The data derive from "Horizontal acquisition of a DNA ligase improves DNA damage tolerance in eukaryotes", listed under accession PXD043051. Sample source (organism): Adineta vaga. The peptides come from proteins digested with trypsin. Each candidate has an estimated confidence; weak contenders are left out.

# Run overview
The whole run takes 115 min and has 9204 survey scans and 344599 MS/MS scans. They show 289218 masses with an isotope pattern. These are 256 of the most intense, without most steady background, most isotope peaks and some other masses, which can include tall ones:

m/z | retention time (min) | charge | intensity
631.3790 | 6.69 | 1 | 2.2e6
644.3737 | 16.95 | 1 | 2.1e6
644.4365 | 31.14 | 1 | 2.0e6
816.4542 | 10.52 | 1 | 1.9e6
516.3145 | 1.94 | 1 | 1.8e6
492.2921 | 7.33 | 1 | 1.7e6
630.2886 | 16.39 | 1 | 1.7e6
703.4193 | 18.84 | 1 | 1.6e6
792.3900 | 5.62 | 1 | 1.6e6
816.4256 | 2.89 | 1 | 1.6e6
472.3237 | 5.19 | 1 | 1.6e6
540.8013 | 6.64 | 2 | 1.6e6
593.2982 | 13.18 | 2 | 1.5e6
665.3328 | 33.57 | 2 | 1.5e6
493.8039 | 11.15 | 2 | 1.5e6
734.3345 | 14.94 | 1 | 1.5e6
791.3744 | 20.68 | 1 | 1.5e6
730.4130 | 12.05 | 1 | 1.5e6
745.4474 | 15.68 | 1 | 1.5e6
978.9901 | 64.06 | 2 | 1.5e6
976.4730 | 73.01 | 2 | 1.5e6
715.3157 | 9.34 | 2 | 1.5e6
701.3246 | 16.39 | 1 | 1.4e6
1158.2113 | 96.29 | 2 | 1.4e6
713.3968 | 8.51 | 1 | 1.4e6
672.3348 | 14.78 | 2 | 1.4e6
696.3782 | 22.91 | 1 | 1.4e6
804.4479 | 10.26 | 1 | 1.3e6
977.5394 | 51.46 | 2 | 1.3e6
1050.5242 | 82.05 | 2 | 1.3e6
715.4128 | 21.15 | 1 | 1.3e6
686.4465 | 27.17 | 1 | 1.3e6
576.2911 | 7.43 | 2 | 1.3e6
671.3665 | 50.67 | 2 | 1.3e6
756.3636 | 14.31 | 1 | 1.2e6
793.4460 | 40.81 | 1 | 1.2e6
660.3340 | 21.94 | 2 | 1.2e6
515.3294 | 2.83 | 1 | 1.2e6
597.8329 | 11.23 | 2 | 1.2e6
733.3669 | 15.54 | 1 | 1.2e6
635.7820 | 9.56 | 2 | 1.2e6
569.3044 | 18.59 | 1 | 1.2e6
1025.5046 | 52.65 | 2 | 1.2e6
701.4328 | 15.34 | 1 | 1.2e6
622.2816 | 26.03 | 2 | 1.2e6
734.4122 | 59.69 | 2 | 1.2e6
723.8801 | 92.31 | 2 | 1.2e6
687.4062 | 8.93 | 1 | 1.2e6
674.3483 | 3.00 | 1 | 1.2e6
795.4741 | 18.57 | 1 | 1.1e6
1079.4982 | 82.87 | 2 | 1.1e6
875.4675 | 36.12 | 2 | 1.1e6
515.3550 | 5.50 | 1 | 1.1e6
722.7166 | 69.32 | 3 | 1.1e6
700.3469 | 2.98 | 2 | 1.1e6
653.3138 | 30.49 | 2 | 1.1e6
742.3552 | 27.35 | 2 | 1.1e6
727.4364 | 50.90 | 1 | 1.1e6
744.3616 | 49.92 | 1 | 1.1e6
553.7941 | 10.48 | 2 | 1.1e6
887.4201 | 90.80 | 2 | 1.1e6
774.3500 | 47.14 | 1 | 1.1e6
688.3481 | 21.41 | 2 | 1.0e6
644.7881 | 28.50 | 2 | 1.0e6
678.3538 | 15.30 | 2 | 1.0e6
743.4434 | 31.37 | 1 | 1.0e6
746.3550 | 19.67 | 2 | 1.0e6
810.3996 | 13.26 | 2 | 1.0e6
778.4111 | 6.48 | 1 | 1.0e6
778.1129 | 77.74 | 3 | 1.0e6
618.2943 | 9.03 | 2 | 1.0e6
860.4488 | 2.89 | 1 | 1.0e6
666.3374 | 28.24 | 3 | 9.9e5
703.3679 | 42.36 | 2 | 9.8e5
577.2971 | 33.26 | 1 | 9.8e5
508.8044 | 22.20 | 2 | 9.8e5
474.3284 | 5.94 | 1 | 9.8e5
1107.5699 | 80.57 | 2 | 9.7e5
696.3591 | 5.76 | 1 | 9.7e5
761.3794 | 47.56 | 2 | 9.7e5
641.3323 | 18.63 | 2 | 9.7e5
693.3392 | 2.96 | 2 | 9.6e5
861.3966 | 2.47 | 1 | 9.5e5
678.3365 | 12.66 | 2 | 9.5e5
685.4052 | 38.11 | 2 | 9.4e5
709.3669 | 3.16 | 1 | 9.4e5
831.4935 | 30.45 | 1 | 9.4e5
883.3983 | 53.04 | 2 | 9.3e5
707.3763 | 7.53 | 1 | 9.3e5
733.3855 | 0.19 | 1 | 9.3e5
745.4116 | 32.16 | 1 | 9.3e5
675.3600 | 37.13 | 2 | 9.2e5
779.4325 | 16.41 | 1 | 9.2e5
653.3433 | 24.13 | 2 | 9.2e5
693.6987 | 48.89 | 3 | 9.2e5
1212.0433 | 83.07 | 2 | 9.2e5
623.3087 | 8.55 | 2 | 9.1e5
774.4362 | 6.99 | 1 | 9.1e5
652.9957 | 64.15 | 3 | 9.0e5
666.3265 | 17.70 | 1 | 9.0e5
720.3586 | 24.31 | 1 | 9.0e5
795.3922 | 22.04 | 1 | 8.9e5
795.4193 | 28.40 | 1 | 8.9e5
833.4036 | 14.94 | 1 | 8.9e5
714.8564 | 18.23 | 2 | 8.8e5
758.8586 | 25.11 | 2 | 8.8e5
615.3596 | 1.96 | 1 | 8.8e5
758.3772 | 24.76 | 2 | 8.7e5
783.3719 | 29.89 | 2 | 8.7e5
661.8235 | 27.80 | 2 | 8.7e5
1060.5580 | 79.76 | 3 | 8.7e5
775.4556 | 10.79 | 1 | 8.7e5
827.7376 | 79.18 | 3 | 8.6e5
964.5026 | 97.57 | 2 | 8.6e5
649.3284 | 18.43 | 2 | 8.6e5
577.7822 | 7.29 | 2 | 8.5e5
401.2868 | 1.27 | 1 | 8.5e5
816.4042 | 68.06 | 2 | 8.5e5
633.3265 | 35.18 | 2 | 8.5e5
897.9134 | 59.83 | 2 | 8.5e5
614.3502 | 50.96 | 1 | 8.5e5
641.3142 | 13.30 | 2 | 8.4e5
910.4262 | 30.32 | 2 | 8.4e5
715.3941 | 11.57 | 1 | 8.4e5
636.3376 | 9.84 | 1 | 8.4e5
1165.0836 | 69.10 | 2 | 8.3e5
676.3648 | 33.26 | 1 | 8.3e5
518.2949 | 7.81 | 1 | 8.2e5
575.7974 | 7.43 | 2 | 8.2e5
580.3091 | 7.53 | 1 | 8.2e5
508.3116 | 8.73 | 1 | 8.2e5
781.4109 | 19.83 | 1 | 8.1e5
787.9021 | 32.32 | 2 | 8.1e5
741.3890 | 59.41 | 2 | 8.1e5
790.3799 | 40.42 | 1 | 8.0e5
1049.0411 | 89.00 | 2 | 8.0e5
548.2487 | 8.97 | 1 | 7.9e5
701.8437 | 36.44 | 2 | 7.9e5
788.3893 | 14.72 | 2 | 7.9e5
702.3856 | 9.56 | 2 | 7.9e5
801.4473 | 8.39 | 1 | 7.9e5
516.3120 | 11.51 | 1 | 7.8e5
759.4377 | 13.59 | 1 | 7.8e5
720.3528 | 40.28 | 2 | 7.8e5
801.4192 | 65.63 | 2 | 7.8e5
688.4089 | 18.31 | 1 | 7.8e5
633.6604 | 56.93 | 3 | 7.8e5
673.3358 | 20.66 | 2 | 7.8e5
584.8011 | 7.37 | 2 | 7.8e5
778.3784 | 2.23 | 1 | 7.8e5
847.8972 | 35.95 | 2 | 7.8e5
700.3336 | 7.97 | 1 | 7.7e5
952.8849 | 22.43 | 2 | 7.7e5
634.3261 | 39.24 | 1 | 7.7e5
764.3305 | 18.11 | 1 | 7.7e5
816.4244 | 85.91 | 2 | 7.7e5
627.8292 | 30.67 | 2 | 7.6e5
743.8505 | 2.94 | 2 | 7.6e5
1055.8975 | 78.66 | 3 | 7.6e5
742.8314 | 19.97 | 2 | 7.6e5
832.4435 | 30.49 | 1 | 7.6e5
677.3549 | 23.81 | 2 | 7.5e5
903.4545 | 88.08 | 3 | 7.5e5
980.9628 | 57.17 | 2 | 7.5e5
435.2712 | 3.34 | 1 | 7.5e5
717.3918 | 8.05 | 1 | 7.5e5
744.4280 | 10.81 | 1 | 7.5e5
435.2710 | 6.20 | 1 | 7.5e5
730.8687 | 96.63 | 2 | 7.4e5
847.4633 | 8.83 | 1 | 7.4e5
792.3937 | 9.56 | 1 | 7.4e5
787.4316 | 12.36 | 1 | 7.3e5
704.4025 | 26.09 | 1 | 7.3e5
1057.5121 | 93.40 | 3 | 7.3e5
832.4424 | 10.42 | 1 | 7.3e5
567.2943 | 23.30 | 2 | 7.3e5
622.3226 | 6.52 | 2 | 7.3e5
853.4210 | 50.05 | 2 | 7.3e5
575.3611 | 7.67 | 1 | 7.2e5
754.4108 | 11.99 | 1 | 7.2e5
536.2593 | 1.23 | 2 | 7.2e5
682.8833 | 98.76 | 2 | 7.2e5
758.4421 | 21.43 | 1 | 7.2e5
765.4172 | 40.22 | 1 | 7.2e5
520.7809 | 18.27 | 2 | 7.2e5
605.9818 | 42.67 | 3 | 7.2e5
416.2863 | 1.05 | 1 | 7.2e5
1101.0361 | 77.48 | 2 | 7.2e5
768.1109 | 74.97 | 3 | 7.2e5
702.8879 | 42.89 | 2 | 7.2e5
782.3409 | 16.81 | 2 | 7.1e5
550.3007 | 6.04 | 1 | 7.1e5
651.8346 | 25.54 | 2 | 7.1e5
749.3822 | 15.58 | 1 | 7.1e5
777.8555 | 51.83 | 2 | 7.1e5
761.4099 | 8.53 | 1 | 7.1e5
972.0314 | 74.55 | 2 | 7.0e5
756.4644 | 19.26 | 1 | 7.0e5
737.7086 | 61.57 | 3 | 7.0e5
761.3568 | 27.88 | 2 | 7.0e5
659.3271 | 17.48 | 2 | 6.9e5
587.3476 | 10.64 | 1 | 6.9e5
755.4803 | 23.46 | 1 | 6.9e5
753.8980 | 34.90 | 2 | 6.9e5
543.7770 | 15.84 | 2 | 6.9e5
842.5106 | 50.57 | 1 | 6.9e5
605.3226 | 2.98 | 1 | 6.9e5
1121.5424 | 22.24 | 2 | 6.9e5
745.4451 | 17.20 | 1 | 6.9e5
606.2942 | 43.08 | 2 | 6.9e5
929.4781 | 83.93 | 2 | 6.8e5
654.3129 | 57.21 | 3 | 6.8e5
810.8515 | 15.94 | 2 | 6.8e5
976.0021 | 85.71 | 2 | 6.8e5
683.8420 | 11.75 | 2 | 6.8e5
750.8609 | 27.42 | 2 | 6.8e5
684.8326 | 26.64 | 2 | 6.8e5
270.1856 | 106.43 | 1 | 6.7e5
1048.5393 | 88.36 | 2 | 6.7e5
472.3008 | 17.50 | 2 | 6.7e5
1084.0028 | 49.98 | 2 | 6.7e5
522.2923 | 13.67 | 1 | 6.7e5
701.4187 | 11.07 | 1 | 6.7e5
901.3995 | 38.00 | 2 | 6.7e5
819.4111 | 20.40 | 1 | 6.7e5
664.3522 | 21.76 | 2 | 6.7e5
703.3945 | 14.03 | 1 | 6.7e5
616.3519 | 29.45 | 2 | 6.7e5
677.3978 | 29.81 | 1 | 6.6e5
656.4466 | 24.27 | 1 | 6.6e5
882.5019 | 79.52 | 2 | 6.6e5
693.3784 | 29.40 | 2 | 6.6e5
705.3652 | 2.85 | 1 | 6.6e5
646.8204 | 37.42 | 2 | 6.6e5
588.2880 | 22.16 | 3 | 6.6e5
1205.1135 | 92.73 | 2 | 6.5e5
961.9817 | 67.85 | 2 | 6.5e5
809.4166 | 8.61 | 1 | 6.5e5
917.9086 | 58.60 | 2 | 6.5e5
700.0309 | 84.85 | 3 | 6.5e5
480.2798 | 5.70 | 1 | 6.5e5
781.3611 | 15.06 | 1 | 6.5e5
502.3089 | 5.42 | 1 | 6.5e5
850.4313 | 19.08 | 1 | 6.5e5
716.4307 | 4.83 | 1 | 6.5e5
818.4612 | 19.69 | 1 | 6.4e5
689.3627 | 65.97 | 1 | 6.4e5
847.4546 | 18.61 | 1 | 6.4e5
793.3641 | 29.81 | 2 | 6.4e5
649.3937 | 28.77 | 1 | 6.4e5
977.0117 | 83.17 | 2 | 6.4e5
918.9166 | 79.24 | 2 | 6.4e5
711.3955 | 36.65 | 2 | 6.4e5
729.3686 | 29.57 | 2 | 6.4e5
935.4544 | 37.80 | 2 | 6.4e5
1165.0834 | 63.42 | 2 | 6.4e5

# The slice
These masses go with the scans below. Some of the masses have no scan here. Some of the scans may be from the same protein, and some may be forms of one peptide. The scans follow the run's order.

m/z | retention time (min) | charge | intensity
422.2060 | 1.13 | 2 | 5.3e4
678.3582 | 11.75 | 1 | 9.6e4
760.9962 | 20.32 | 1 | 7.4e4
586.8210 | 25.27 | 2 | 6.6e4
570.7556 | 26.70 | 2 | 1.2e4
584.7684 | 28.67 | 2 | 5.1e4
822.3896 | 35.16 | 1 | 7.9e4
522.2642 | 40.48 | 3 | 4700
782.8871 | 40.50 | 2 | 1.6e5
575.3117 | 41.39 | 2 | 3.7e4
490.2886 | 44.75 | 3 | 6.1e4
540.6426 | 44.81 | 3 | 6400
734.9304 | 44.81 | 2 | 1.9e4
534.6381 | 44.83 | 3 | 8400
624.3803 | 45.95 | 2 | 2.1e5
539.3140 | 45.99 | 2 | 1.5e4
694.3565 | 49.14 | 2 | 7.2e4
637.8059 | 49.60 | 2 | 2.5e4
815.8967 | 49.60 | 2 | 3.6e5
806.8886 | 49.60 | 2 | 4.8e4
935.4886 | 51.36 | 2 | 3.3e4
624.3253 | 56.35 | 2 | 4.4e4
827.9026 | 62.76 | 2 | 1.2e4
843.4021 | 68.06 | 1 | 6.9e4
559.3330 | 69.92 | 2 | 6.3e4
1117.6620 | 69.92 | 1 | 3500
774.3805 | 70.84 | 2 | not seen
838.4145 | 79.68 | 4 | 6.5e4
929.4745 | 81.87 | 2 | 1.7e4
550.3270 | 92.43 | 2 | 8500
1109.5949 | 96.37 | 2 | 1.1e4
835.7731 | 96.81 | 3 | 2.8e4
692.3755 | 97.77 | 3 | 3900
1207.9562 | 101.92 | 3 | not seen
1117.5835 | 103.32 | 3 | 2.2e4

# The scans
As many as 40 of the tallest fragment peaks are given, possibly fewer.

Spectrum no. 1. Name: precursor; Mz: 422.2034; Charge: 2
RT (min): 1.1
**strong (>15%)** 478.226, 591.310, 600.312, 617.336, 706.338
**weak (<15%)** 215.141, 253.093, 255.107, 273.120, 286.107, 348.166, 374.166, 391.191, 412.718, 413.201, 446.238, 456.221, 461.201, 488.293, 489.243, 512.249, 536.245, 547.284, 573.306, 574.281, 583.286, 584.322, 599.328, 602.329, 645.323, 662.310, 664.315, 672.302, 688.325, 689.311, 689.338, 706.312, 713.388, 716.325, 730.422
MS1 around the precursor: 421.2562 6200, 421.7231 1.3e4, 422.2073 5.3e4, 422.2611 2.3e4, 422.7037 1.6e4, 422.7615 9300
Peak identities: 391.191 (y3) | 478.226 (y4) | 591.310 (y5) | 706.338 (y6) | 253.093 (b2) | 273.120 (y2-NH3) | 374.166 (y3-NH3) | 461.201 (y4-NH3) | 574.281 (y5-NH3) | 688.325 (y6-H2O) | 689.311 (y6-NH3) | 348.166 (b3-H2O) | 536.245 (b5-H2O) | 413.201 (prec-H2O²⁺)
Rank 1: HDLSTDR 99%

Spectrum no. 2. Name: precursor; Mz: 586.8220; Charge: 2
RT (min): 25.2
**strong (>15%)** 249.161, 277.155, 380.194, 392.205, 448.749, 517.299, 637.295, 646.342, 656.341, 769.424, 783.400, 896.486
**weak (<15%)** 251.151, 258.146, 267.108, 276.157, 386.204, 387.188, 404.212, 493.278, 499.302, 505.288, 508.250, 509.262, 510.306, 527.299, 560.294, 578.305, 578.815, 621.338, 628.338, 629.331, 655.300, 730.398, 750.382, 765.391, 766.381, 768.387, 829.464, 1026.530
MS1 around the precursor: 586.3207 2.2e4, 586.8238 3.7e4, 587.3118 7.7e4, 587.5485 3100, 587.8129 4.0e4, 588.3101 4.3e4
Peak identities: 276.157 (y2) | 404.212 (y3) | 517.299 (y4) | 646.342 (y5) | 783.400 (y6) | 392.205 (y6²⁺) | 896.486 (y7) | 448.749 (y7²⁺) | 505.288 (y8²⁺) | 277.155 (b2) | 527.299 (b4) | 656.341 (b5) | 769.424 (b6) | 1026.530 (b8) | 258.146 (y2-H2O) | 386.204 (y3-H2O) | 387.188 (y3-NH3) | 628.338 (y5-H2O) | 765.391 (y6-H2O) | 766.381 (y6-NH3) | 249.161 (a2) | 499.302 (a4) | 578.305 (prec-NH3²⁺) | 251.151 (internal IH) | 267.108 (internal HE) | 380.194 (internal IHE) | 493.278 (internal LIHE) | 508.250 (internal HEIQ)
Rank 1: YLIHEIQEK 99%

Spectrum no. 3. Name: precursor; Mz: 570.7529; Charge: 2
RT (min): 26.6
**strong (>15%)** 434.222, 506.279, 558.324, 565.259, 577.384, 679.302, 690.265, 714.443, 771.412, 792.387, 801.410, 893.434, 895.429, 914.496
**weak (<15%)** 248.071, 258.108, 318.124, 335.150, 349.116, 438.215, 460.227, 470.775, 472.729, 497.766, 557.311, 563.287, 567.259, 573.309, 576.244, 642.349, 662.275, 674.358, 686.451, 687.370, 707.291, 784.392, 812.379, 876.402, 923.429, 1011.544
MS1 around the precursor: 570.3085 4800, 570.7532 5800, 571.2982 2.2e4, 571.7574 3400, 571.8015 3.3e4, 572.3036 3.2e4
Peak identities: 335.150 (y2) | 434.222 (y3) | 565.259 (y4) | 679.302 (y5) | 792.387 (y6) | 893.434 (y7) | 248.071 (b2) | 349.116 (b3) | 576.244 (b5) | 707.291 (b6) | 318.124 (y2-NH3) | 662.275 (y5-NH3) | 876.402 (y7-NH3) | 438.215 (y7-H2O²⁺) | 690.265 (b6-NH3) | 460.227 (internal TLNM)
Rank 1: SC(+57.02)TLNMVC(+57.02)R 99%

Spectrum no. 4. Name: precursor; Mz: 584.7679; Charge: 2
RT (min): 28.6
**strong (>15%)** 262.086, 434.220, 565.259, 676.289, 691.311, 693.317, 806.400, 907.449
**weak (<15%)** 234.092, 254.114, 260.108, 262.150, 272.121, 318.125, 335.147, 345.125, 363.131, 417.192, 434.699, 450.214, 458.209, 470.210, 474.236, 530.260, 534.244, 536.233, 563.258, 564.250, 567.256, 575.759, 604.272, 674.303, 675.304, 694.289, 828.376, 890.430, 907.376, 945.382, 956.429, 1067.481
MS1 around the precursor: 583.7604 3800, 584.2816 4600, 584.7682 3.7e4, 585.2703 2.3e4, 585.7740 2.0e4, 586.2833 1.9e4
Peak identities: 335.147 (y2) | 434.220 (y3) | 565.259 (y4) | 693.317 (y5) | 806.400 (y6) | 907.449 (y7) | 262.086 (b2) | 363.131 (b3) | 604.272 (b5) | 318.125 (y2-NH3) | 417.192 (y3-NH3) | 676.289 (y5-NH3) | 890.430 (y7-NH3) | 345.125 (b3-H2O) | 458.209 (b4-H2O) | 234.092 (a2) | 575.759 (prec-H2O²⁺) | 260.108 (internal QM) | 474.236 (internal TLQM)
Rank 1: SC(+71.04)TLQMVC(+57.02)R 75%

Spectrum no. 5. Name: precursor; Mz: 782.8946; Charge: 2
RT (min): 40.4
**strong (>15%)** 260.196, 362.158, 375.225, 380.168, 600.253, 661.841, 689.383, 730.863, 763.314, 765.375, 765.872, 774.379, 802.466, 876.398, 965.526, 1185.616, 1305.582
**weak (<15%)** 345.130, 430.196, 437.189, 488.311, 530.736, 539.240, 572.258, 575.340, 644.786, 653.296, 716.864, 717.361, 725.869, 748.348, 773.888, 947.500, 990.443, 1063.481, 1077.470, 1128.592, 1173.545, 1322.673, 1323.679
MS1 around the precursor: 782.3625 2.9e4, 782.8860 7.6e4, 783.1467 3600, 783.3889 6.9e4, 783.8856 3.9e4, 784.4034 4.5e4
Peak identities: 260.196 (y2) | 375.225 (y3) | 488.311 (y4) | 575.340 (y5) | 689.383 (y6) | 802.466 (y7) | 965.526 (y8) | 1128.592 (y9) | 1185.616 (y10) | 1322.673 (y11) | 661.841 (y11²⁺) | 725.869 (y12²⁺) | 380.168 (b3) | 437.189 (b4) | 600.253 (b5) | 763.314 (b6) | 876.398 (b7) | 990.443 (b8) | 1077.470 (b9) | 539.240 (b9²⁺) | 1305.582 (b11) | 653.296 (b11²⁺) | 716.864 (y12-H2O²⁺) | 717.361 (y12-NH3²⁺) | 362.158 (b3-H2O) | 644.786 (b11-NH3²⁺) | 572.258 (a5) | 773.888 (prec-H2O²⁺) | 774.379 (prec-NH3²⁺) | 430.196 (internal NSID) | 1323.679 (y11 M+1)
Rank 1: NQHGYYLNSIDIK 99%

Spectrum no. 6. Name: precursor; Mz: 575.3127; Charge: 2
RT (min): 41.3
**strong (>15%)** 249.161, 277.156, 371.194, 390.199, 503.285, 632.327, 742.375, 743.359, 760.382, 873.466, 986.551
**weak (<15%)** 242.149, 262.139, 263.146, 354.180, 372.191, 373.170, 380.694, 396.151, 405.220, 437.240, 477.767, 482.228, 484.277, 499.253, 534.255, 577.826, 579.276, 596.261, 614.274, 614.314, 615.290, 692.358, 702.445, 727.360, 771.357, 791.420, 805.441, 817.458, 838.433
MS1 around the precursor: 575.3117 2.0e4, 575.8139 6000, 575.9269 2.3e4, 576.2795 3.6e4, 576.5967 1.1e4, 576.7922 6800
Peak identities: 262.139 (y2) | 390.199 (y3) | 503.285 (y4) | 632.327 (y5) | 760.382 (y6) | 380.694 (y6²⁺) | 873.466 (y7) | 437.240 (y7²⁺) | 986.551 (y8) | 277.156 (b2) | 372.191 (y3-H2O) | 373.170 (y3-NH3) | 614.314 (y5-H2O) | 615.290 (y5-NH3) | 742.375 (y6-H2O) | 743.359 (y6-NH3) | 249.161 (a2) | 242.149 (internal IQ) | 371.194 (internal IQE) | 484.277 (internal LIQE) | 499.253 (internal QEIQ)
Rank 1: YLIQEIQDK 99%

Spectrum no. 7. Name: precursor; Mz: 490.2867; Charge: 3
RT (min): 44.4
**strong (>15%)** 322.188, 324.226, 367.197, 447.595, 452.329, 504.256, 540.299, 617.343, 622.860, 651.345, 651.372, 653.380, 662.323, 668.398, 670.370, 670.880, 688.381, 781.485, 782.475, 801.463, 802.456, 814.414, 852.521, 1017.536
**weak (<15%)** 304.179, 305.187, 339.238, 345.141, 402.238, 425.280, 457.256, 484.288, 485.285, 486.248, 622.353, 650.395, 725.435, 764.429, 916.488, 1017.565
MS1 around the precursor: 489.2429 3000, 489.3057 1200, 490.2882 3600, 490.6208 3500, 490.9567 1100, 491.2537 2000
Peak identities: 367.197 (y3) | 504.256 (y4) | 617.343 (y5) | 688.381 (y6) | 801.463 (y7) | 916.488 (y8) | 1017.536 (y9) | 622.353 (y11²⁺) | 670.880 (y12²⁺) | 339.238 (b3) | 452.329 (b4) | 668.398 (b6) | 781.485 (b7) | 852.521 (b8) | 486.248 (y4-H2O) | 650.395 (b6-H2O) | 651.372 (b6-NH3) | 484.288 (prec-H2O³⁺) | 322.188 (internal ALH) | 324.226 (internal PLI) | 540.299 (internal PLITD)
Rank 1: KPLITDLALHYGK 99%

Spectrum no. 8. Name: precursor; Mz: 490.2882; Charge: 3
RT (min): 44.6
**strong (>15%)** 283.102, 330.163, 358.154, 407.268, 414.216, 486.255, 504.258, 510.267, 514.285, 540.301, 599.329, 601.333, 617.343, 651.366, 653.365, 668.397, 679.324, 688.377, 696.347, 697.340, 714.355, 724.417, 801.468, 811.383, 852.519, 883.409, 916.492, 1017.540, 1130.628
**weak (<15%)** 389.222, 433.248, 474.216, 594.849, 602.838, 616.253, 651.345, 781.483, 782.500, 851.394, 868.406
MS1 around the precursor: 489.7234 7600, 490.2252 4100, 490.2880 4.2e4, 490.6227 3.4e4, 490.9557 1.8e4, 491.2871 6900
The same precursor as scan 7 and at about the same time. Recurring here: scan 7's b7, b8, y4, y5, y6, y7, y8 and y9.
Peak identities: 504.258 (y4) | 617.343 (y5) | 688.377 (y6) | 801.468 (y7) | 916.492 (y8) | 1017.540 (y9) | 1130.628 (y10) | 668.397 (b6) | 781.483 (b7) | 852.519 (b8) | 651.366 (b6-NH3) | 653.365 (b12-NH3²⁺) | 358.154 (internal HYG) | 414.216 (internal LHY) | 540.301 (internal PLITD)
Rank 1: KPLITDLALHYGK 99%

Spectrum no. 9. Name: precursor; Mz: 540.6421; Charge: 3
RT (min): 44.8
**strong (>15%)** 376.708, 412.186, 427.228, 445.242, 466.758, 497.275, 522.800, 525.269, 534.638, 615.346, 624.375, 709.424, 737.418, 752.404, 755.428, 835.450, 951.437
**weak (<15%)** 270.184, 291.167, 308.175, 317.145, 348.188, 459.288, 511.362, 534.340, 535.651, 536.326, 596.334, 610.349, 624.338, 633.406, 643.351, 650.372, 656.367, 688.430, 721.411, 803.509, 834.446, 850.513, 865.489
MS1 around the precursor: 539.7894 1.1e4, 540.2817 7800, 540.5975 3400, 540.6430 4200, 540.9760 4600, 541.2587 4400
Peak identities: 291.167 (y3) | 348.188 (y4) | 445.242 (y5) | 615.346 (y7) | 308.175 (y7²⁺) | 752.404 (y8) | 376.708 (y8²⁺) | 865.489 (y9) | 624.375 (y13²⁺) | 688.430 (y14²⁺) | 459.288 (y14³⁺) | 755.428 (b7) | 737.418 (b15²⁺) | 427.228 (y5-H2O) | 412.186 (b4-H2O) | 525.269 (b5-H2O) | 624.338 (b6-H2O) | 850.513 (b8-H2O) | 522.800 (b10-H2O²⁺) | 656.367 (b13-H2O²⁺) | 534.638 (prec-H2O³⁺)
Rank 1: EDKGIVLLHGIPGSGK 99%

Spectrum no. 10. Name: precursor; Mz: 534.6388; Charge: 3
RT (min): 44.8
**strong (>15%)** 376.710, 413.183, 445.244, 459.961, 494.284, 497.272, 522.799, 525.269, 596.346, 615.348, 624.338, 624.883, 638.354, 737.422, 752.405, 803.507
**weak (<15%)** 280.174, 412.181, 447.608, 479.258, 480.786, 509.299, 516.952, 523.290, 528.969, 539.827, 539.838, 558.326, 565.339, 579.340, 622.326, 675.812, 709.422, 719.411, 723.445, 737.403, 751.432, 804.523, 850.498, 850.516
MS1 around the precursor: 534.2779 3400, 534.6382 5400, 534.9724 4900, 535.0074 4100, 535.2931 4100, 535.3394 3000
Peak identities: 445.244 (y5) | 558.326 (y6) | 615.348 (y7) | 752.405 (y8) | 376.710 (y8²⁺) | 412.181 (b4) | 525.269 (b5) | 624.338 (b6) | 737.422 (b7) | 850.498 (b8) | 494.284 (b9²⁺) | 522.799 (b10²⁺) | 579.340 (b11²⁺) | 480.786 (y10-H2O²⁺) | 719.411 (b7-H2O) | 497.272 (a5) | 596.346 (a6) | 709.422 (a7) | 528.969 (prec-NH3³⁺)
Rank 1: (-18.01)-EDKGIVLLHGIPGSGK 45%

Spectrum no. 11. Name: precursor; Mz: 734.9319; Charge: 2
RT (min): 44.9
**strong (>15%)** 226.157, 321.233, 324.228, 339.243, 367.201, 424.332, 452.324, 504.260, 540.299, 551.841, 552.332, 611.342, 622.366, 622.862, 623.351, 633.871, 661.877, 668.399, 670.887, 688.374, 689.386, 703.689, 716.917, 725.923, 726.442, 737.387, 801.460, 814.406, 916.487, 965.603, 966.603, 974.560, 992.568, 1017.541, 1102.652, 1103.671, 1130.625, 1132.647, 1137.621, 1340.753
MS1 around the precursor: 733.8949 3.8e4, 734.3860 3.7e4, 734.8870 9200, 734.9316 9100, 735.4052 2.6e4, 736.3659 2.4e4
Same neutral mass as scan 8, at another charge and at about the same time. The peaks in common include scan 8's b6, y4, y6, y7, y8, y9 and y10.
Peak identities: 367.201 (y3) | 504.260 (y4) | 688.374 (y6) | 801.460 (y7) | 916.487 (y8) | 1017.541 (y9) | 1130.625 (y10) | 622.366 (y11²⁺) | 1340.753 (y12) | 670.887 (y12²⁺) | 226.157 (b2) | 339.243 (b3) | 452.324 (b4) | 668.399 (b6) | 965.603 (b9) | 1102.652 (b10) | 551.841 (b10²⁺) | 661.877 (b12²⁺) | 321.233 (b3-H2O) | 424.332 (a4) | 725.923 (prec-H2O²⁺) | 324.228 (internal PLI) | 622.862 (y11²⁺ M+1) | 966.603 (b9 M+1)
Rank 1: KPLITDLALHYGK 99%

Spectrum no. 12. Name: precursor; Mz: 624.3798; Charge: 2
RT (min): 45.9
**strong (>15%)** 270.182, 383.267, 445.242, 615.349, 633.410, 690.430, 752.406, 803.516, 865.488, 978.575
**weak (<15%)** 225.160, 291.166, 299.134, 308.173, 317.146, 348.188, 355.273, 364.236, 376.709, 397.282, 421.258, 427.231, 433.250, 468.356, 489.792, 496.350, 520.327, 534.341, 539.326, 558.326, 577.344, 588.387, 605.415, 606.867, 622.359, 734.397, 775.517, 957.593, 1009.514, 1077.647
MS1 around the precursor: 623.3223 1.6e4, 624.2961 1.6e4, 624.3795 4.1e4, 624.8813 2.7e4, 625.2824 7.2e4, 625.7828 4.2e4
Against scan 9, the neutral mass is about 372.16 Da lighter. Recurring here: that scan's y3, y4, y5, y7, y8, y8²⁺ and y9. Shifted by that mass: scan 9's b7 to 383.267 (b4 here).
Peak identities: 291.166 (y3) | 348.188 (y4) | 445.242 (y5) | 558.326 (y6) | 615.349 (y7) | 752.406 (y8) | 376.709 (y8²⁺) | 865.488 (y9) | 433.250 (y9²⁺) | 978.575 (y10) | 489.792 (y10²⁺) | 1077.647 (y11) | 539.326 (y11²⁺) | 270.182 (b3) | 383.267 (b4) | 496.350 (b5) | 633.410 (b6) | 690.430 (b7) | 803.516 (b8) | 957.593 (b10) | 427.231 (y5-H2O) | 734.397 (y8-H2O) | 355.273 (a4) | 468.356 (a5) | 605.415 (a6) | 775.517 (a8) | 299.134 (internal PGSG) | 308.173 (internal LHG) | 364.236 (internal LLH) | 421.258 (internal LLHG)
Rank 1: GIVLLHGIPGSGK 98%

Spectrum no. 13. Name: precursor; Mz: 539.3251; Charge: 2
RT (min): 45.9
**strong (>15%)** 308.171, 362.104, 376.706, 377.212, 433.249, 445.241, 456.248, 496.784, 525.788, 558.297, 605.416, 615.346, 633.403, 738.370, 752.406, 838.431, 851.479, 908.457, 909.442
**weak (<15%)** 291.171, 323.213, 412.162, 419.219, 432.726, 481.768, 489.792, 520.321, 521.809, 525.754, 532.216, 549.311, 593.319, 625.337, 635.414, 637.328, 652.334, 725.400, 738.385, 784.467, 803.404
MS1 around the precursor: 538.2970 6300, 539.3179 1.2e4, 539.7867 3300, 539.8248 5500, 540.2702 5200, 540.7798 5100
Compared with scan 12, the neutral mass is about 170.11 Da lighter. The peaks in common include that scan's y3, y5, y7, y8, y8²⁺, y9²⁺ and y10²⁺. Moved by the same mass: that scan's b7 to 520.321 (b5 here), b8 to 633.403 (b6 here).
Peak identities: 291.171 (y3) | 445.241 (y5) | 615.346 (y7) | 752.406 (y8) | 376.706 (y8²⁺) | 433.249 (y9²⁺) | 489.792 (y10²⁺) | 520.321 (b5) | 633.403 (b6) | 605.416 (a6) | 308.171 (internal LHG)
Rank 1: VLLHGIPGSGK 99%

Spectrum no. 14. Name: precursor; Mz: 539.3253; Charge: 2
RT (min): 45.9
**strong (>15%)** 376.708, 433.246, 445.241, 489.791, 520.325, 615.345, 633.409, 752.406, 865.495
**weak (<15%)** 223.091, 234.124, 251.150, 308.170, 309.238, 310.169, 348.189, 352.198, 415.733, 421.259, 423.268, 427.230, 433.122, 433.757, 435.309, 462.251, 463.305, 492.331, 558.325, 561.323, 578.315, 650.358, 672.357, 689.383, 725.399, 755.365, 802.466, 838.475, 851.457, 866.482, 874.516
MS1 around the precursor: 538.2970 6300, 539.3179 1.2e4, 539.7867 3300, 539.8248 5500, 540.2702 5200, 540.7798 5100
The same precursor as scan 13 and at about the same time. The peaks in common include scan 13's b5, b6, y5, y7, y8, y8²⁺, y9²⁺ and y10²⁺.
Peak identities: 348.189 (y4) | 445.241 (y5) | 558.325 (y6) | 615.345 (y7) | 752.406 (y8) | 376.708 (y8²⁺) | 865.495 (y9) | 433.246 (y9²⁺) | 489.791 (y10²⁺) | 463.305 (b4) | 520.325 (b5) | 633.409 (b6) | 874.516 (b9) | 427.230 (y5-H2O) | 435.309 (a4) | 492.331 (a5) | 251.150 (internal LH) | 308.170 (internal LHG) | 421.259 (internal LLHG)
Rank 1: VLLHGIPGSGK 99%

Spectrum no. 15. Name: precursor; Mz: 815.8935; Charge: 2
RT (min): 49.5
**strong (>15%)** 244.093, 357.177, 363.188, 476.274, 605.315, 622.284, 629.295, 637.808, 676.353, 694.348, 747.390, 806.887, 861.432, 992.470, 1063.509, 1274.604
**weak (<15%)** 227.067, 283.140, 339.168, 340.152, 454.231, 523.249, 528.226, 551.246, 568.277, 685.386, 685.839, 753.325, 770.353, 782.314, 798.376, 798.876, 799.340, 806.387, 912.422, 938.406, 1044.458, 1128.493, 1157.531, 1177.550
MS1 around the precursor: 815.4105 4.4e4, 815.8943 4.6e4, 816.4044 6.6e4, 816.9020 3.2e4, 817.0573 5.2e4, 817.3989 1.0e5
Peak identities: 363.188 (y3) | 476.274 (y4) | 605.315 (y5) | 676.353 (y6) | 747.390 (y7) | 861.432 (y8) | 992.470 (y9) | 1063.509 (y10) | 1177.550 (y11) | 1274.604 (y12) | 637.808 (y12²⁺) | 694.348 (y13²⁺) | 244.093 (b2) | 357.177 (b3) | 454.231 (b4) | 568.277 (b5) | 770.353 (b7) | 523.249 (y10-H2O²⁺) | 629.295 (y12-NH3²⁺) | 685.839 (y13-NH3²⁺) | 227.067 (b2-NH3) | 339.168 (b3-H2O) | 340.152 (b3-NH3) | 551.246 (b5-NH3) | 622.284 (b6-NH3) | 753.325 (b7-NH3) | 938.406 (b9-NH3) | 806.887 (prec-H2O²⁺) | 283.140 (internal PNA) | 528.226 (internal PNAMN)
Rank 1: QDLPNAMNAAEITDK 99%

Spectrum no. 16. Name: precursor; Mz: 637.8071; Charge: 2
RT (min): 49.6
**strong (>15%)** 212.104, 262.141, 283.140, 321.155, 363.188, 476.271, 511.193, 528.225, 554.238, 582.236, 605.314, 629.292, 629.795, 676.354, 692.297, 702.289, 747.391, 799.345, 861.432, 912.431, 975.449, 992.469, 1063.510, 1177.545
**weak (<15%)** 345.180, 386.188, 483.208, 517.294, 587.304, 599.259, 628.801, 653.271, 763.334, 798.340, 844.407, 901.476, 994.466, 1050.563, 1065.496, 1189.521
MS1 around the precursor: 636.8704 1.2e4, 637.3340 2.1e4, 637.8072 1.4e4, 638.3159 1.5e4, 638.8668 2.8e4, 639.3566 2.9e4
Against scan 15, the neutral mass is about 356.17 Da lighter. The two peak together, so the shorter may have broken off the longer in the ion source. The peaks in common include scan 15's y4, y5, y6, y7, y8, y9, y10 and y11. Moved by the same mass: that scan's b5 to 212.104 (b2 here).
Peak identities: 262.141 (y2) | 363.188 (y3) | 476.271 (y4) | 605.314 (y5) | 676.354 (y6) | 747.391 (y7) | 861.432 (y8) | 992.469 (y9) | 1063.510 (y10) | 1177.545 (y11) | 212.104 (b2) | 283.140 (b3) | 528.225 (b5) | 599.259 (b6) | 799.345 (b8) | 912.431 (b9) | 345.180 (y3-H2O) | 587.304 (y5-H2O) | 844.407 (y8-NH3) | 975.449 (y9-NH3) | 511.193 (b5-NH3) | 582.236 (b6-NH3) | 653.271 (b7-NH3) | 628.801 (prec-H2O²⁺) | 629.292 (prec-NH3²⁺)
Rank 1: PNAMNAAEITDK 99%

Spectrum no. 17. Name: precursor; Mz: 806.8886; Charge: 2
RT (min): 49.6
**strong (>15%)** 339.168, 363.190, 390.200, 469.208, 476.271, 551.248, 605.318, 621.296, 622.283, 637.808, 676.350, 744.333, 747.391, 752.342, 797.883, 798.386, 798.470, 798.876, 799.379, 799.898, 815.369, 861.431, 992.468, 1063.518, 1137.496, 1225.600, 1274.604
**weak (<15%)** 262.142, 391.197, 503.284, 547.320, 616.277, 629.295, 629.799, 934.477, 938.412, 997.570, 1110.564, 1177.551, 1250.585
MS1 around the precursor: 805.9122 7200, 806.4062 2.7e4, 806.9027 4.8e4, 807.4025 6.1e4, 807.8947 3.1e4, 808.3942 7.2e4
Relative to scan 15, this peptide measures about 18.01 Da lighter. Shared peaks include that scan's y6, y7, y8, y9, y10, y11, y12 and y12²⁺. Shifted by that mass: scan 15's b3 to 339.168, b7 to 752.342.
Peak identities: 262.142 (y2) | 363.190 (y3) | 476.271 (y4) | 605.318 (y5) | 676.350 (y6) | 747.391 (y7) | 861.431 (y8) | 992.468 (y9) | 1063.518 (y10) | 1177.551 (y11) | 1274.604 (y12) | 637.808 (y12²⁺) | 339.168 (b3) | 621.296 (b6) | 752.342 (b7) | 1137.496 (b11) | 1250.585 (b12) | 629.295 (y12-NH3²⁺) | 797.883 (prec-H2O²⁺) | 798.386 (prec-NH3²⁺) | 629.799 (y12-NH3²⁺ M+1)
Rank 1: QD(-18.01)LPNAMNAAEITDK 85%

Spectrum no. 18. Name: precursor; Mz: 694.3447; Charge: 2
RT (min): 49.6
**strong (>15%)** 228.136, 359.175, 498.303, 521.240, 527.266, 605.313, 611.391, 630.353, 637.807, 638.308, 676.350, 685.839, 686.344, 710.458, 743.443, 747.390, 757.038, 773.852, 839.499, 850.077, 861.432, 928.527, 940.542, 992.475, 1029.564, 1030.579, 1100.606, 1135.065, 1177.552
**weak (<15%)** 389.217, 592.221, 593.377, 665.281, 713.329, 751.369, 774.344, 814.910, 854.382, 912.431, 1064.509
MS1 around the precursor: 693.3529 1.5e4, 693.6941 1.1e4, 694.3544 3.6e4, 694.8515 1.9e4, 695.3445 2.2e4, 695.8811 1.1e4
Against scan 16, the neutral mass is about 113.08 Da heavier. Shared peaks include scan 16's y5, y6, y7, y8, y9 and y11. Shifted by that mass: that scan's b8 to 912.431 (b9 here).
Peak identities: 605.313 (y5) | 676.350 (y6) | 747.390 (y7) | 861.432 (y8) | 992.475 (y9) | 1177.552 (y11) | 637.807 (y12²⁺) | 527.266 (b5) | 912.431 (b9) | 685.839 (prec-NH3²⁺) | 638.308 (y12²⁺ M+1) | 686.344 (prec-NH3²⁺ M+1)
Rank 1: LPNAMNAAEITDK 99%

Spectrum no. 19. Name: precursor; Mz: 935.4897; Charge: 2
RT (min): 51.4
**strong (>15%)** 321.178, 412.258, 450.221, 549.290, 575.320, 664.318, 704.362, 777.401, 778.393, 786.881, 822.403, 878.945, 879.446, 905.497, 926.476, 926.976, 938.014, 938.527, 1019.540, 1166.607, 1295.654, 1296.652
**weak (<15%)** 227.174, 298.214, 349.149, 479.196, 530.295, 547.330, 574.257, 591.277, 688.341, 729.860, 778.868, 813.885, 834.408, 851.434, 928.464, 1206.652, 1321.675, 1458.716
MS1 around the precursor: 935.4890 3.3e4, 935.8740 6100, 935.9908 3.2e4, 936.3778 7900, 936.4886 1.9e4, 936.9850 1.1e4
Peak identities: 321.178 (y3) | 450.221 (y4) | 549.290 (y5) | 664.318 (y6) | 777.401 (y7) | 905.497 (y8) | 1019.540 (y9) | 1166.607 (y10) | 1295.654 (y11) | 1458.716 (y12) | 729.860 (y12²⁺) | 786.881 (y13²⁺) | 822.403 (y14²⁺) | 878.945 (y15²⁺) | 227.174 (b2) | 298.214 (b3) | 412.258 (b4) | 575.320 (b5) | 704.362 (b6) | 851.434 (b7) | 1206.652 (b10) | 1321.675 (b11) | 813.885 (y14-NH3²⁺) | 834.408 (b7-NH3) | 547.330 (a5) | 926.476 (prec-H2O²⁺) | 926.976 (prec-NH3²⁺) | 879.446 (y15²⁺ M+1) | 1296.652 (y11 M+1)
Rank 1: LIANYEFNKLDVESSK 99%

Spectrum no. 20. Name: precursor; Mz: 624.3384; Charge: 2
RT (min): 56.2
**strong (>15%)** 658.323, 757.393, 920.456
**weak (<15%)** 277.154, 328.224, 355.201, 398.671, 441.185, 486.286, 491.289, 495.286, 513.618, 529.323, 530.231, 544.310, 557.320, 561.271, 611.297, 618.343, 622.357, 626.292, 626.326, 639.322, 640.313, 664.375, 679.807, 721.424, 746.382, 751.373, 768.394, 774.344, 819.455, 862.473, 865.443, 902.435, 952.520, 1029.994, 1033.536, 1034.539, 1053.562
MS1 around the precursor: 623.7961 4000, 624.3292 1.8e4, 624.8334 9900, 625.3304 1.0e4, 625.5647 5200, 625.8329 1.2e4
Peak identities: 561.271 (y5) | 658.323 (y6) | 757.393 (y7) | 920.456 (y8) | 1033.536 (y9) | 328.224 (b3) | 491.289 (b4) | 640.313 (y6-H2O) | 277.154 (internal IY) | 441.185 (internal PPDM) | 1034.539 (y9 M+1)
Rank 1: TLIYVPPDMAK 95%

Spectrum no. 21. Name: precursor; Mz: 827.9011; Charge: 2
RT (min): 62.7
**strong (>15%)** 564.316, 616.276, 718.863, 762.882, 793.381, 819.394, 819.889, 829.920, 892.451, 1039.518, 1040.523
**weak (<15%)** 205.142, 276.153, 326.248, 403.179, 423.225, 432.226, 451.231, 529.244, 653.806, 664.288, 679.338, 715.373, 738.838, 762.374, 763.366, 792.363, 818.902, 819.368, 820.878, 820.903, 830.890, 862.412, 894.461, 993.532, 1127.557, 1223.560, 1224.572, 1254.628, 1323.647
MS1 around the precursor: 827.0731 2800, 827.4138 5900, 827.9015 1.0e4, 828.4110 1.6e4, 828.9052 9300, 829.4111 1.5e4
Peak identities: 451.231 (y3) | 564.316 (y4) | 679.338 (y5) | 793.381 (y6) | 892.451 (y7) | 1323.647 (y11) | 718.863 (y12²⁺) | 762.374 (y13²⁺) | 664.288 (b6) | 862.412 (b8) | 653.806 (y11-NH3²⁺) | 818.902 (prec-H2O²⁺) | 819.394 (prec-NH3²⁺) | 762.882 (y13²⁺ M+1) | 819.889 (prec-NH3²⁺ M+1)
Rank 1: MSIMNSVVNDIFER 75%

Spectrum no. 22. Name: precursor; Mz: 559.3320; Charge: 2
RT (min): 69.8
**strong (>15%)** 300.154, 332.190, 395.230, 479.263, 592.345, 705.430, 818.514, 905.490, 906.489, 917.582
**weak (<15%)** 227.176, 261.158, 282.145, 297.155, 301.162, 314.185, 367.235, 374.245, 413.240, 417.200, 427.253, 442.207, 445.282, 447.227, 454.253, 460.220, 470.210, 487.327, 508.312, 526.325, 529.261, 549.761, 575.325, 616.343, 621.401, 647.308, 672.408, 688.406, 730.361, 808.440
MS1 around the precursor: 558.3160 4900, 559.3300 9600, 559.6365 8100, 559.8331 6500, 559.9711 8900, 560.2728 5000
Peak identities: 261.158 (y2) | 332.190 (y3) | 479.263 (y4) | 592.345 (y5) | 705.430 (y6) | 818.514 (y7) | 917.582 (y8) | 300.154 (b3) | 413.240 (b4) | 526.325 (b5) | 314.185 (y3-H2O) | 575.325 (y5-NH3) | 688.406 (y6-NH3) | 282.145 (b3-H2O) | 395.230 (b4-H2O) | 508.312 (b5-H2O) | 621.401 (b6-H2O) | 227.176 (internal LL) | 374.245 (internal LIF) | 445.282 (internal LIFA) | 487.327 (internal LLIF)
Rank 1: EAVLLIFANK 99%

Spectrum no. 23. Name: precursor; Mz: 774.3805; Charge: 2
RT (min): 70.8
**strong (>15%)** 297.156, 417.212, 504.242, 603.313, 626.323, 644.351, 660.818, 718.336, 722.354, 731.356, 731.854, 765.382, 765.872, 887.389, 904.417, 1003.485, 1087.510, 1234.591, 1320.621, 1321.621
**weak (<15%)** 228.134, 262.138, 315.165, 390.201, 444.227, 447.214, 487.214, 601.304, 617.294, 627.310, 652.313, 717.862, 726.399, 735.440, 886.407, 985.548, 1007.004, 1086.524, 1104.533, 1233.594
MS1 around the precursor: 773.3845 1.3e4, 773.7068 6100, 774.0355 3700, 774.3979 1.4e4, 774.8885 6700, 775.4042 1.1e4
Peak identities: 262.138 (y2) | 390.201 (y3) | 447.214 (y4) | 504.242 (y5) | 603.313 (y6) | 718.336 (y7) | 904.417 (y8) | 1003.485 (y9) | 1086.524 (y10) | 1233.594 (y11) | 617.294 (y11²⁺) | 1320.621 (y12) | 660.818 (y12²⁺) | 228.134 (b2) | 315.165 (b3) | 644.351 (b6) | 487.214 (y5-NH3) | 886.407 (y8-H2O) | 887.389 (y8-NH3) | 652.313 (y12-NH3²⁺) | 297.156 (b3-H2O) | 444.227 (b4-H2O) | 626.323 (b6-H2O) | 627.310 (b6-NH3) | 765.382 (prec-H2O²⁺) | 765.872 (prec-NH3²⁺) | 417.212 (internal SFT(-18.01)V) | 1234.591 (y11 M+1) | 1321.621 (y12 M+1)
Rank 1: NISFT(-18.01)VWDVGGQDK 85%

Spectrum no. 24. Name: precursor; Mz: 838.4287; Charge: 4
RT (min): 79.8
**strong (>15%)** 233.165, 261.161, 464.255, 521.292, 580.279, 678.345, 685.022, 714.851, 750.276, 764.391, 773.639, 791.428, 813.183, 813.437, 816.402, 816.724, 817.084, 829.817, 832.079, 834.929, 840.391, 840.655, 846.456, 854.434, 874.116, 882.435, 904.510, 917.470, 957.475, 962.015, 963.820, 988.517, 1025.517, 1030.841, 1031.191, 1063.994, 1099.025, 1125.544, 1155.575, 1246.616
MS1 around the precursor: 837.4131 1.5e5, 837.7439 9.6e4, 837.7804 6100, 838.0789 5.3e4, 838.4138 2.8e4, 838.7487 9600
Peak identities: none made
Rank 1: unknown

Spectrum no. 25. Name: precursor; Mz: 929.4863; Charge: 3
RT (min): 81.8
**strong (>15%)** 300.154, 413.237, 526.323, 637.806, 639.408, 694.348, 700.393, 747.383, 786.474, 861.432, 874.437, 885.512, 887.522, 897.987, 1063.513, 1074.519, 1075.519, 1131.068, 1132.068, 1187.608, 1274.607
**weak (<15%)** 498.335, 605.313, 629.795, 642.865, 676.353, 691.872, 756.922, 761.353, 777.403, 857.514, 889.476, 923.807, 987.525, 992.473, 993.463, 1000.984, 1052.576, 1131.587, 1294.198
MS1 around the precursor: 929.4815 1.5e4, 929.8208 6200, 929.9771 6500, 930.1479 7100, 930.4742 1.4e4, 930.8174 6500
Relative to scan 15, the neutral mass is about 1155.66 Da heavier. Recurring here: that scan's y6, y7, y8, y9, y10, y12, y12²⁺ and y13²⁺.
Peak identities: 605.313 (y5) | 676.353 (y6) | 747.383 (y7) | 861.432 (y8) | 992.473 (y9) | 1063.513 (y10) | 1274.607 (y12) | 637.806 (y12²⁺) | 694.348 (y13²⁺) | 1000.984 (y18²⁺) | 1074.519 (y19²⁺) | 1131.068 (y20²⁺) | 1187.608 (y21²⁺) | 300.154 (b3) | 413.237 (b4) | 526.323 (b5) | 639.408 (b6) | 786.474 (b7) | 857.514 (b8) | 642.865 (b11²⁺) | 700.393 (b12²⁺) | 756.922 (b13²⁺) | 897.987 (b16²⁺) | 691.872 (b12-NH3²⁺) | 889.476 (b16-NH3²⁺) | 923.807 (prec-NH3³⁺)
Rank 1: EAVLLIFANK(+57.02)QDLPNAMNAAEITDK 65%

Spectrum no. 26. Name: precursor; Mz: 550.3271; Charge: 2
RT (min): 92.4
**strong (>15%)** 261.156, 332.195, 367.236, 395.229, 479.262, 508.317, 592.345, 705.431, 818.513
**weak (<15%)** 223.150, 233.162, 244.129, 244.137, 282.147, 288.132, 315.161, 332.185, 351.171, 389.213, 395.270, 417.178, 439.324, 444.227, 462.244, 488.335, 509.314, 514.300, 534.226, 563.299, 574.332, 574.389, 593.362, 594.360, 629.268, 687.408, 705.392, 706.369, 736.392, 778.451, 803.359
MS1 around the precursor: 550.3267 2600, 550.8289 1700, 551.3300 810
Compared with scan 22, this peptide measures about 18.01 Da lighter. Shared peaks include scan 22's y2, y3, y4, y5, y6 and y7. Shifted by that mass: that scan's b3 to 282.147, b4 to 395.229, b5 to 508.317.
Peak identities: 261.156 (y2) | 332.195 (y3) | 479.262 (y4) | 592.345 (y5) | 705.431 (y6) | 818.513 (y7) | 282.147 (b3) | 395.229 (b4) | 508.317 (b5) | 244.129 (y2-NH3) | 315.161 (y3-NH3) | 462.244 (y4-NH3) | 367.236 (a4)
Rank 1: (-18.01)-EAVLLIFANK 75%

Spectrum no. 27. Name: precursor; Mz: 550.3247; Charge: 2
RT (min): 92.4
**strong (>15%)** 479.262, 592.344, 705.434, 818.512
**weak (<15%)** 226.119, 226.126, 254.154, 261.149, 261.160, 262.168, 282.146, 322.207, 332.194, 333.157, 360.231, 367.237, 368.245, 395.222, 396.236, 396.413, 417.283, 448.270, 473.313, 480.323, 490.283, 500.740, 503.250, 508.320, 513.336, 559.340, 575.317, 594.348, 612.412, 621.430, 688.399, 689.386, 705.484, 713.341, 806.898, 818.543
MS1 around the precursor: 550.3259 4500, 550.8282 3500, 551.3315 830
Peak identities: 261.160 (y2) | 332.194 (y3) | 479.262 (y4) | 592.344 (y5) | 705.434 (y6) | 818.512 (y7) | 282.146 (b3) | 395.222 (b4) | 508.320 (b5) | 575.317 (y5-NH3) | 688.399 (y6-NH3) | 254.154 (a3) | 367.237 (a4) | 333.157 (internal FAN)
Rank 1: (-18.01)-EAVLLIFANK 40%

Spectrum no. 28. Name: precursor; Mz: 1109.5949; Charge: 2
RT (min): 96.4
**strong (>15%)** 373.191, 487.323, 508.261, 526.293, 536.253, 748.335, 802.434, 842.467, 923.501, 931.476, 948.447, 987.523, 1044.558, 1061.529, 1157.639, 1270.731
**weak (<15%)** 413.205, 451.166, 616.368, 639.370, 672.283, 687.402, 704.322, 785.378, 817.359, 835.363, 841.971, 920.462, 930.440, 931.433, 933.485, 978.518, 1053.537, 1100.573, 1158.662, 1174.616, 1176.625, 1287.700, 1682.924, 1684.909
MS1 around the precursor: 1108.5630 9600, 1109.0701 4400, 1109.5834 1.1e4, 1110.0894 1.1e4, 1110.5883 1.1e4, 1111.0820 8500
Peak identities: 487.323 (y4) | 616.368 (y5) | 687.402 (y6) | 802.434 (y7) | 931.476 (y8) | 1044.558 (y9) | 1157.639 (y10) | 1270.731 (y11) | 1682.924 (y15) | 841.971 (y15²⁺) | 923.501 (y16²⁺) | 987.523 (y17²⁺) | 373.191 (b3) | 536.253 (b4) | 748.335 (b6) | 835.363 (b7) | 948.447 (b8) | 1061.529 (b9) | 1174.616 (b10) | 1287.700 (b11) | 978.518 (y17-H2O²⁺) | 817.359 (b7-H2O) | 930.440 (b8-H2O) | 931.433 (b8-NH3) | 508.261 (a4) | 1100.573 (prec-H2O²⁺) | 413.205 (internal PDSI) | 639.370 (internal PDSILI) | 842.467 (y15²⁺ M+1)
Rank 1: LMQYPDSILIIEDAENIIK 99%

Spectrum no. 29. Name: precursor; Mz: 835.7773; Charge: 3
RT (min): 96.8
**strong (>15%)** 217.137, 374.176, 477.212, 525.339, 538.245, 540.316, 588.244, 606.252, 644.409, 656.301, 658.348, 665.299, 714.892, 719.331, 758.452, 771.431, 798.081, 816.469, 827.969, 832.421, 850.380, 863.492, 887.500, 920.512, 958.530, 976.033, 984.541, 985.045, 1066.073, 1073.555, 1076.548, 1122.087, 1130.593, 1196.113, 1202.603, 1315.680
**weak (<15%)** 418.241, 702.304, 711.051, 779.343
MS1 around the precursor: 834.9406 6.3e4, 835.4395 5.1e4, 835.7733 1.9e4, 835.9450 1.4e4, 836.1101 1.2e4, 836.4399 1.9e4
Peak identities: 418.241 (y3) | 644.409 (y5) | 758.452 (y6) | 887.500 (y7) | 958.530 (y8) | 1073.555 (y9) | 1202.603 (y10) | 1315.680 (y11) | 658.348 (y11²⁺) | 714.892 (y12²⁺) | 771.431 (y13²⁺) | 827.969 (y14²⁺)
Rank 1: LM(+15.99)QYPDSILIIEDAENIIKDR 65% or LMQYP(+15.99)DSILIIEDAENIIKDR 30%
Positional isomers that this scan does not fully resolve.

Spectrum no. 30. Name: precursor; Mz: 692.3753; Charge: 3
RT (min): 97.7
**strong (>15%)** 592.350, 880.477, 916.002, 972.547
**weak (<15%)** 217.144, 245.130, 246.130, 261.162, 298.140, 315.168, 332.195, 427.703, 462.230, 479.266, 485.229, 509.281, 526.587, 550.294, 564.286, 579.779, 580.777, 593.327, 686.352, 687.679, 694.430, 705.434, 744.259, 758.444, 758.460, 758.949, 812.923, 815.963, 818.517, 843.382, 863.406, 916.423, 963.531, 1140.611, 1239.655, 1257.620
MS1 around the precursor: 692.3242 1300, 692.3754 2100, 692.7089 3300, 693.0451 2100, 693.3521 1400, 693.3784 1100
Relative to scan 22, this peptide measures about 957.45 Da heavier. Shared peaks include scan 22's y3, y4, y5, y6 and y7. Moved by the same mass: scan 22's b3 to 1257.620 (b11 here).
Peak identities: 332.195 (y3) | 479.266 (y4) | 592.350 (y5) | 705.434 (y6) | 818.517 (y7) | 758.444 (y13²⁺) | 815.963 (y14²⁺) | 880.477 (y15²⁺) | 916.002 (y16²⁺) | 972.547 (y17²⁺) | 245.130 (b2) | 579.779 (b10²⁺) | 1257.620 (b11) | 315.168 (y3-NH3) | 462.230 (y4-NH3) | 963.531 (y17-H2O²⁺) | 261.162 (internal IF) | 758.949 (y13²⁺ M+1)
Rank 1: MLAEDELREAVLLIFANK 99%

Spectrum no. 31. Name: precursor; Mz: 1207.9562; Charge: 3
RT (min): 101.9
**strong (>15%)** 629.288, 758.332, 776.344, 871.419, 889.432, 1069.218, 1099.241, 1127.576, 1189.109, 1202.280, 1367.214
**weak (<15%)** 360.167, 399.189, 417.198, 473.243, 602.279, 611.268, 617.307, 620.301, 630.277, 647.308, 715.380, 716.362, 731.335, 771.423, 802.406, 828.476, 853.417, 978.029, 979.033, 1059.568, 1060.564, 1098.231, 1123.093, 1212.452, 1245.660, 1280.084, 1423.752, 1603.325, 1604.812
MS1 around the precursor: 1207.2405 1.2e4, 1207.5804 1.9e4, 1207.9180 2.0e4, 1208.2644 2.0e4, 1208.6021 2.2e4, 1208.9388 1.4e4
Peak identities: 771.423 (y13²⁺) | 1123.093 (y19²⁺) | 1367.214 (y23²⁺) | 1423.752 (y24²⁺) | 1603.325 (y27²⁺) | 1098.231 (y28³⁺) | 417.198 (b4) | 629.288 (b6) | 776.344 (b7) | 889.432 (b8) | 399.189 (b4-H2O) | 611.268 (b6-H2O) | 758.332 (b7-H2O) | 871.419 (b8-H2O) | 1202.280 (prec-NH3³⁺) | 473.243 (internal PDFL)
Rank 1: EISSPDFLPFLMQYPDSILIIEDAENIIKDR 60%

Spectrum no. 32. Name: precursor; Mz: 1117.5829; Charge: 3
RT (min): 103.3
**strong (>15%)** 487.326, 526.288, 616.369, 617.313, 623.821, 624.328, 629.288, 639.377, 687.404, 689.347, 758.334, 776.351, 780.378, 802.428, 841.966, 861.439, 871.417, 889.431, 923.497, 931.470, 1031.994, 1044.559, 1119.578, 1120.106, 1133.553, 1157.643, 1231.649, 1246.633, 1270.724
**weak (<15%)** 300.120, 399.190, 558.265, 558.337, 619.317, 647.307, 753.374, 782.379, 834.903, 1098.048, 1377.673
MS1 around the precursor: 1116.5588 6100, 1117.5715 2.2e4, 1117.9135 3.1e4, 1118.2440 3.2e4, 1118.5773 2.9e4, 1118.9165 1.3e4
Compared with scan 28, this peptide measures about 1132.55 Da heavier. The peaks in common include that scan's y6, y7, y8, y9, y10, y11, y15²⁺ and y16²⁺.
Peak identities: 487.326 (y4) | 616.369 (y5) | 687.404 (y6) | 802.428 (y7) | 931.470 (y8) | 1044.559 (y9) | 1157.643 (y10) | 1270.724 (y11) | 841.966 (y15²⁺) | 923.497 (y16²⁺) | 1231.649 (y21²⁺) | 776.351 (b7) | 889.431 (b8) | 1133.553 (b10) | 1246.633 (b11) | 1377.673 (b12) | 399.190 (b4-H2O) | 758.334 (b7-H2O) | 871.417 (b8-H2O) | 861.439 (a8) | 300.120 (internal SPD) | 526.288 (internal PDSIL) | 617.313 (internal PFLMQ) | 639.377 (internal PDSILI) | 780.378 (internal PFLMQY)
Rank 1: EISSPDFLPFLMQYPDSILIIEDAENIIK 99%

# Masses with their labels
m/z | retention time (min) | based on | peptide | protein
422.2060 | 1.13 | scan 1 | HDLSTDR | ATPase AAA-type core domain-containing protein (A0A813ZSM5)
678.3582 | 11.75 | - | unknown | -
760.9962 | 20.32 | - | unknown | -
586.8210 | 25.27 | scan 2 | YLIHEIQEK | ATPase AAA-type core domain-containing protein (A0A813ZSM5)
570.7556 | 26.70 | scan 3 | SC(+57.02)TLNMVC(+57.02)R | ATPase AAA-type core domain-containing protein (A0A813ZSM5)
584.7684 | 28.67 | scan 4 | SC(+71.04)TLQMVC(+57.02)R (uncertain) | a variant or close relative of ATPase AAA-type core domain-containing protein (A0A813ZSM5), if the peptide is right
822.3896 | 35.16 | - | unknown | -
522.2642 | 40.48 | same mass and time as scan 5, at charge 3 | NQHGYYLNSIDIK | a variant or close relative of ATPase AAA-type core domain-containing protein (A0A813ZSM5)
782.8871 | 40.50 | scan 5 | NQHGYYLNSIDIK | a variant or close relative of ATPase AAA-type core domain-containing protein (A0A813ZSM5)
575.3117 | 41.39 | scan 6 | YLIQEIQDK | a variant or close relative of ATPase AAA-type core domain-containing protein (A0A813ZSM5)
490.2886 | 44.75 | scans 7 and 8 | KPLITDLALHYGK | ATPase AAA-type core domain-containing protein (A0A813ZSM5)
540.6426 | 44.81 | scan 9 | EDKGIVLLHGIPGSGK | a variant or close relative of ATPase AAA-type core domain-containing protein (A0A813ZSM5)
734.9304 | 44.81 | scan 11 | KPLITDLALHYGK | ATPase AAA-type core domain-containing protein (A0A813ZSM5)
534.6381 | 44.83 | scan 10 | (-18.01)-EDKGIVLLHGIPGSGK (only a guess) | a variant or close relative of ATPase AAA-type core domain-containing protein (A0A813ZSM5), if the peptide is right
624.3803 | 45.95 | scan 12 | GIVLLHGIPGSGK | ATPase AAA-type core domain-containing protein (A0A813ZSM5)
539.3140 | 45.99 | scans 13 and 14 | VLLHGIPGSGK | ATPase AAA-type core domain-containing protein (A0A813ZSM5)
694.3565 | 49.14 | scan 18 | LPNAMNAAEITDK | Uncharacterized protein (A0A815DUH3)
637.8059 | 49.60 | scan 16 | PNAMNAAEITDK | Uncharacterized protein (A0A815DUH3)
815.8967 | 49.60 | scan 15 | QDLPNAMNAAEITDK | Uncharacterized protein (A0A815DUH3)
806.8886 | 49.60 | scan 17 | QD(-18.01)LPNAMNAAEITDK | Uncharacterized protein (A0A815DUH3)
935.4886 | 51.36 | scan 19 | LIANYEFNKLDVESSK | a variant or close relative of ATPase AAA-type core domain-containing protein (A0A813ZSM5)
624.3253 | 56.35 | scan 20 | TLIYVPPDMAK | a variant or close relative of ATPase AAA-type core domain-containing protein (A0A813ZSM5)
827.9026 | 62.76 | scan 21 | MSIMNSVVNDIFER (uncertain) | -
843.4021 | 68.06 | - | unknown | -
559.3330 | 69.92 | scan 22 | EAVLLIFANK | Uncharacterized protein (A0A815DUH3)
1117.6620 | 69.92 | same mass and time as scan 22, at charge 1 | EAVLLIFANK | Uncharacterized protein (A0A815DUH3)
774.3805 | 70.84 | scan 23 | NISFT(-18.01)VWDVGGQDK | Uncharacterized protein (A0A815DUH3)
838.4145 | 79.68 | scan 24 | unknown | -
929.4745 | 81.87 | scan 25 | EAVLLIFANK(+57.02)QDLPNAMNAAEITDK (uncertain) | Uncharacterized protein (A0A815DUH3), if the peptide is right
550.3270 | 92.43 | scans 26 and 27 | (-18.01)-EAVLLIFANK (uncertain) | Uncharacterized protein (A0A815DUH3), if the peptide is right
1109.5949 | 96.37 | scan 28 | LMQYPDSILIIEDAENIIK | a variant or close relative of ATPase AAA-type core domain-containing protein (A0A813ZSM5)
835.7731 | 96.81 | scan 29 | LM(+15.99)QYPDSILIIEDAENIIKDR (site uncertain) | a variant or close relative of ATPase AAA-type core domain-containing protein (A0A813ZSM5)
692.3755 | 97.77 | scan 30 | MLAEDELREAVLLIFANK | Uncharacterized protein (A0A815DUH3)
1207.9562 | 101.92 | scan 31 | EISSPDFLPFLMQYPDSILIIEDAENIIKDR (uncertain) | a variant or close relative of ATPase AAA-type core domain-containing protein (A0A813ZSM5), if the peptide is right
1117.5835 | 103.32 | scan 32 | EISSPDFLPFLMQYPDSILIIEDAENIIK | a variant or close relative of ATPase AAA-type core domain-containing protein (A0A813ZSM5)

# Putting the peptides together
- Scans 1, 2, 3, 5, 6, 7, 8, 9, 11, 12, 13, 14, 19, 20, 28, 29 and 32: 14 peptides of ATPase AAA-type core domain-containing protein (EDS130_LOCUS9871, A0A813ZSM5, Adineta ricciae) or of its close relatives. Scans 4, 10 and 31 may belong here too.
- Scans 15, 16, 17, 18, 22, 23 and 30: 6 peptides of Uncharacterized protein (EDS130_LOCUS7739, A0A815DUH3, Adineta ricciae). These scans cover residues 43-56 and 93-125 of its 269 residues. Scans 25, 26 and 27 may belong here too.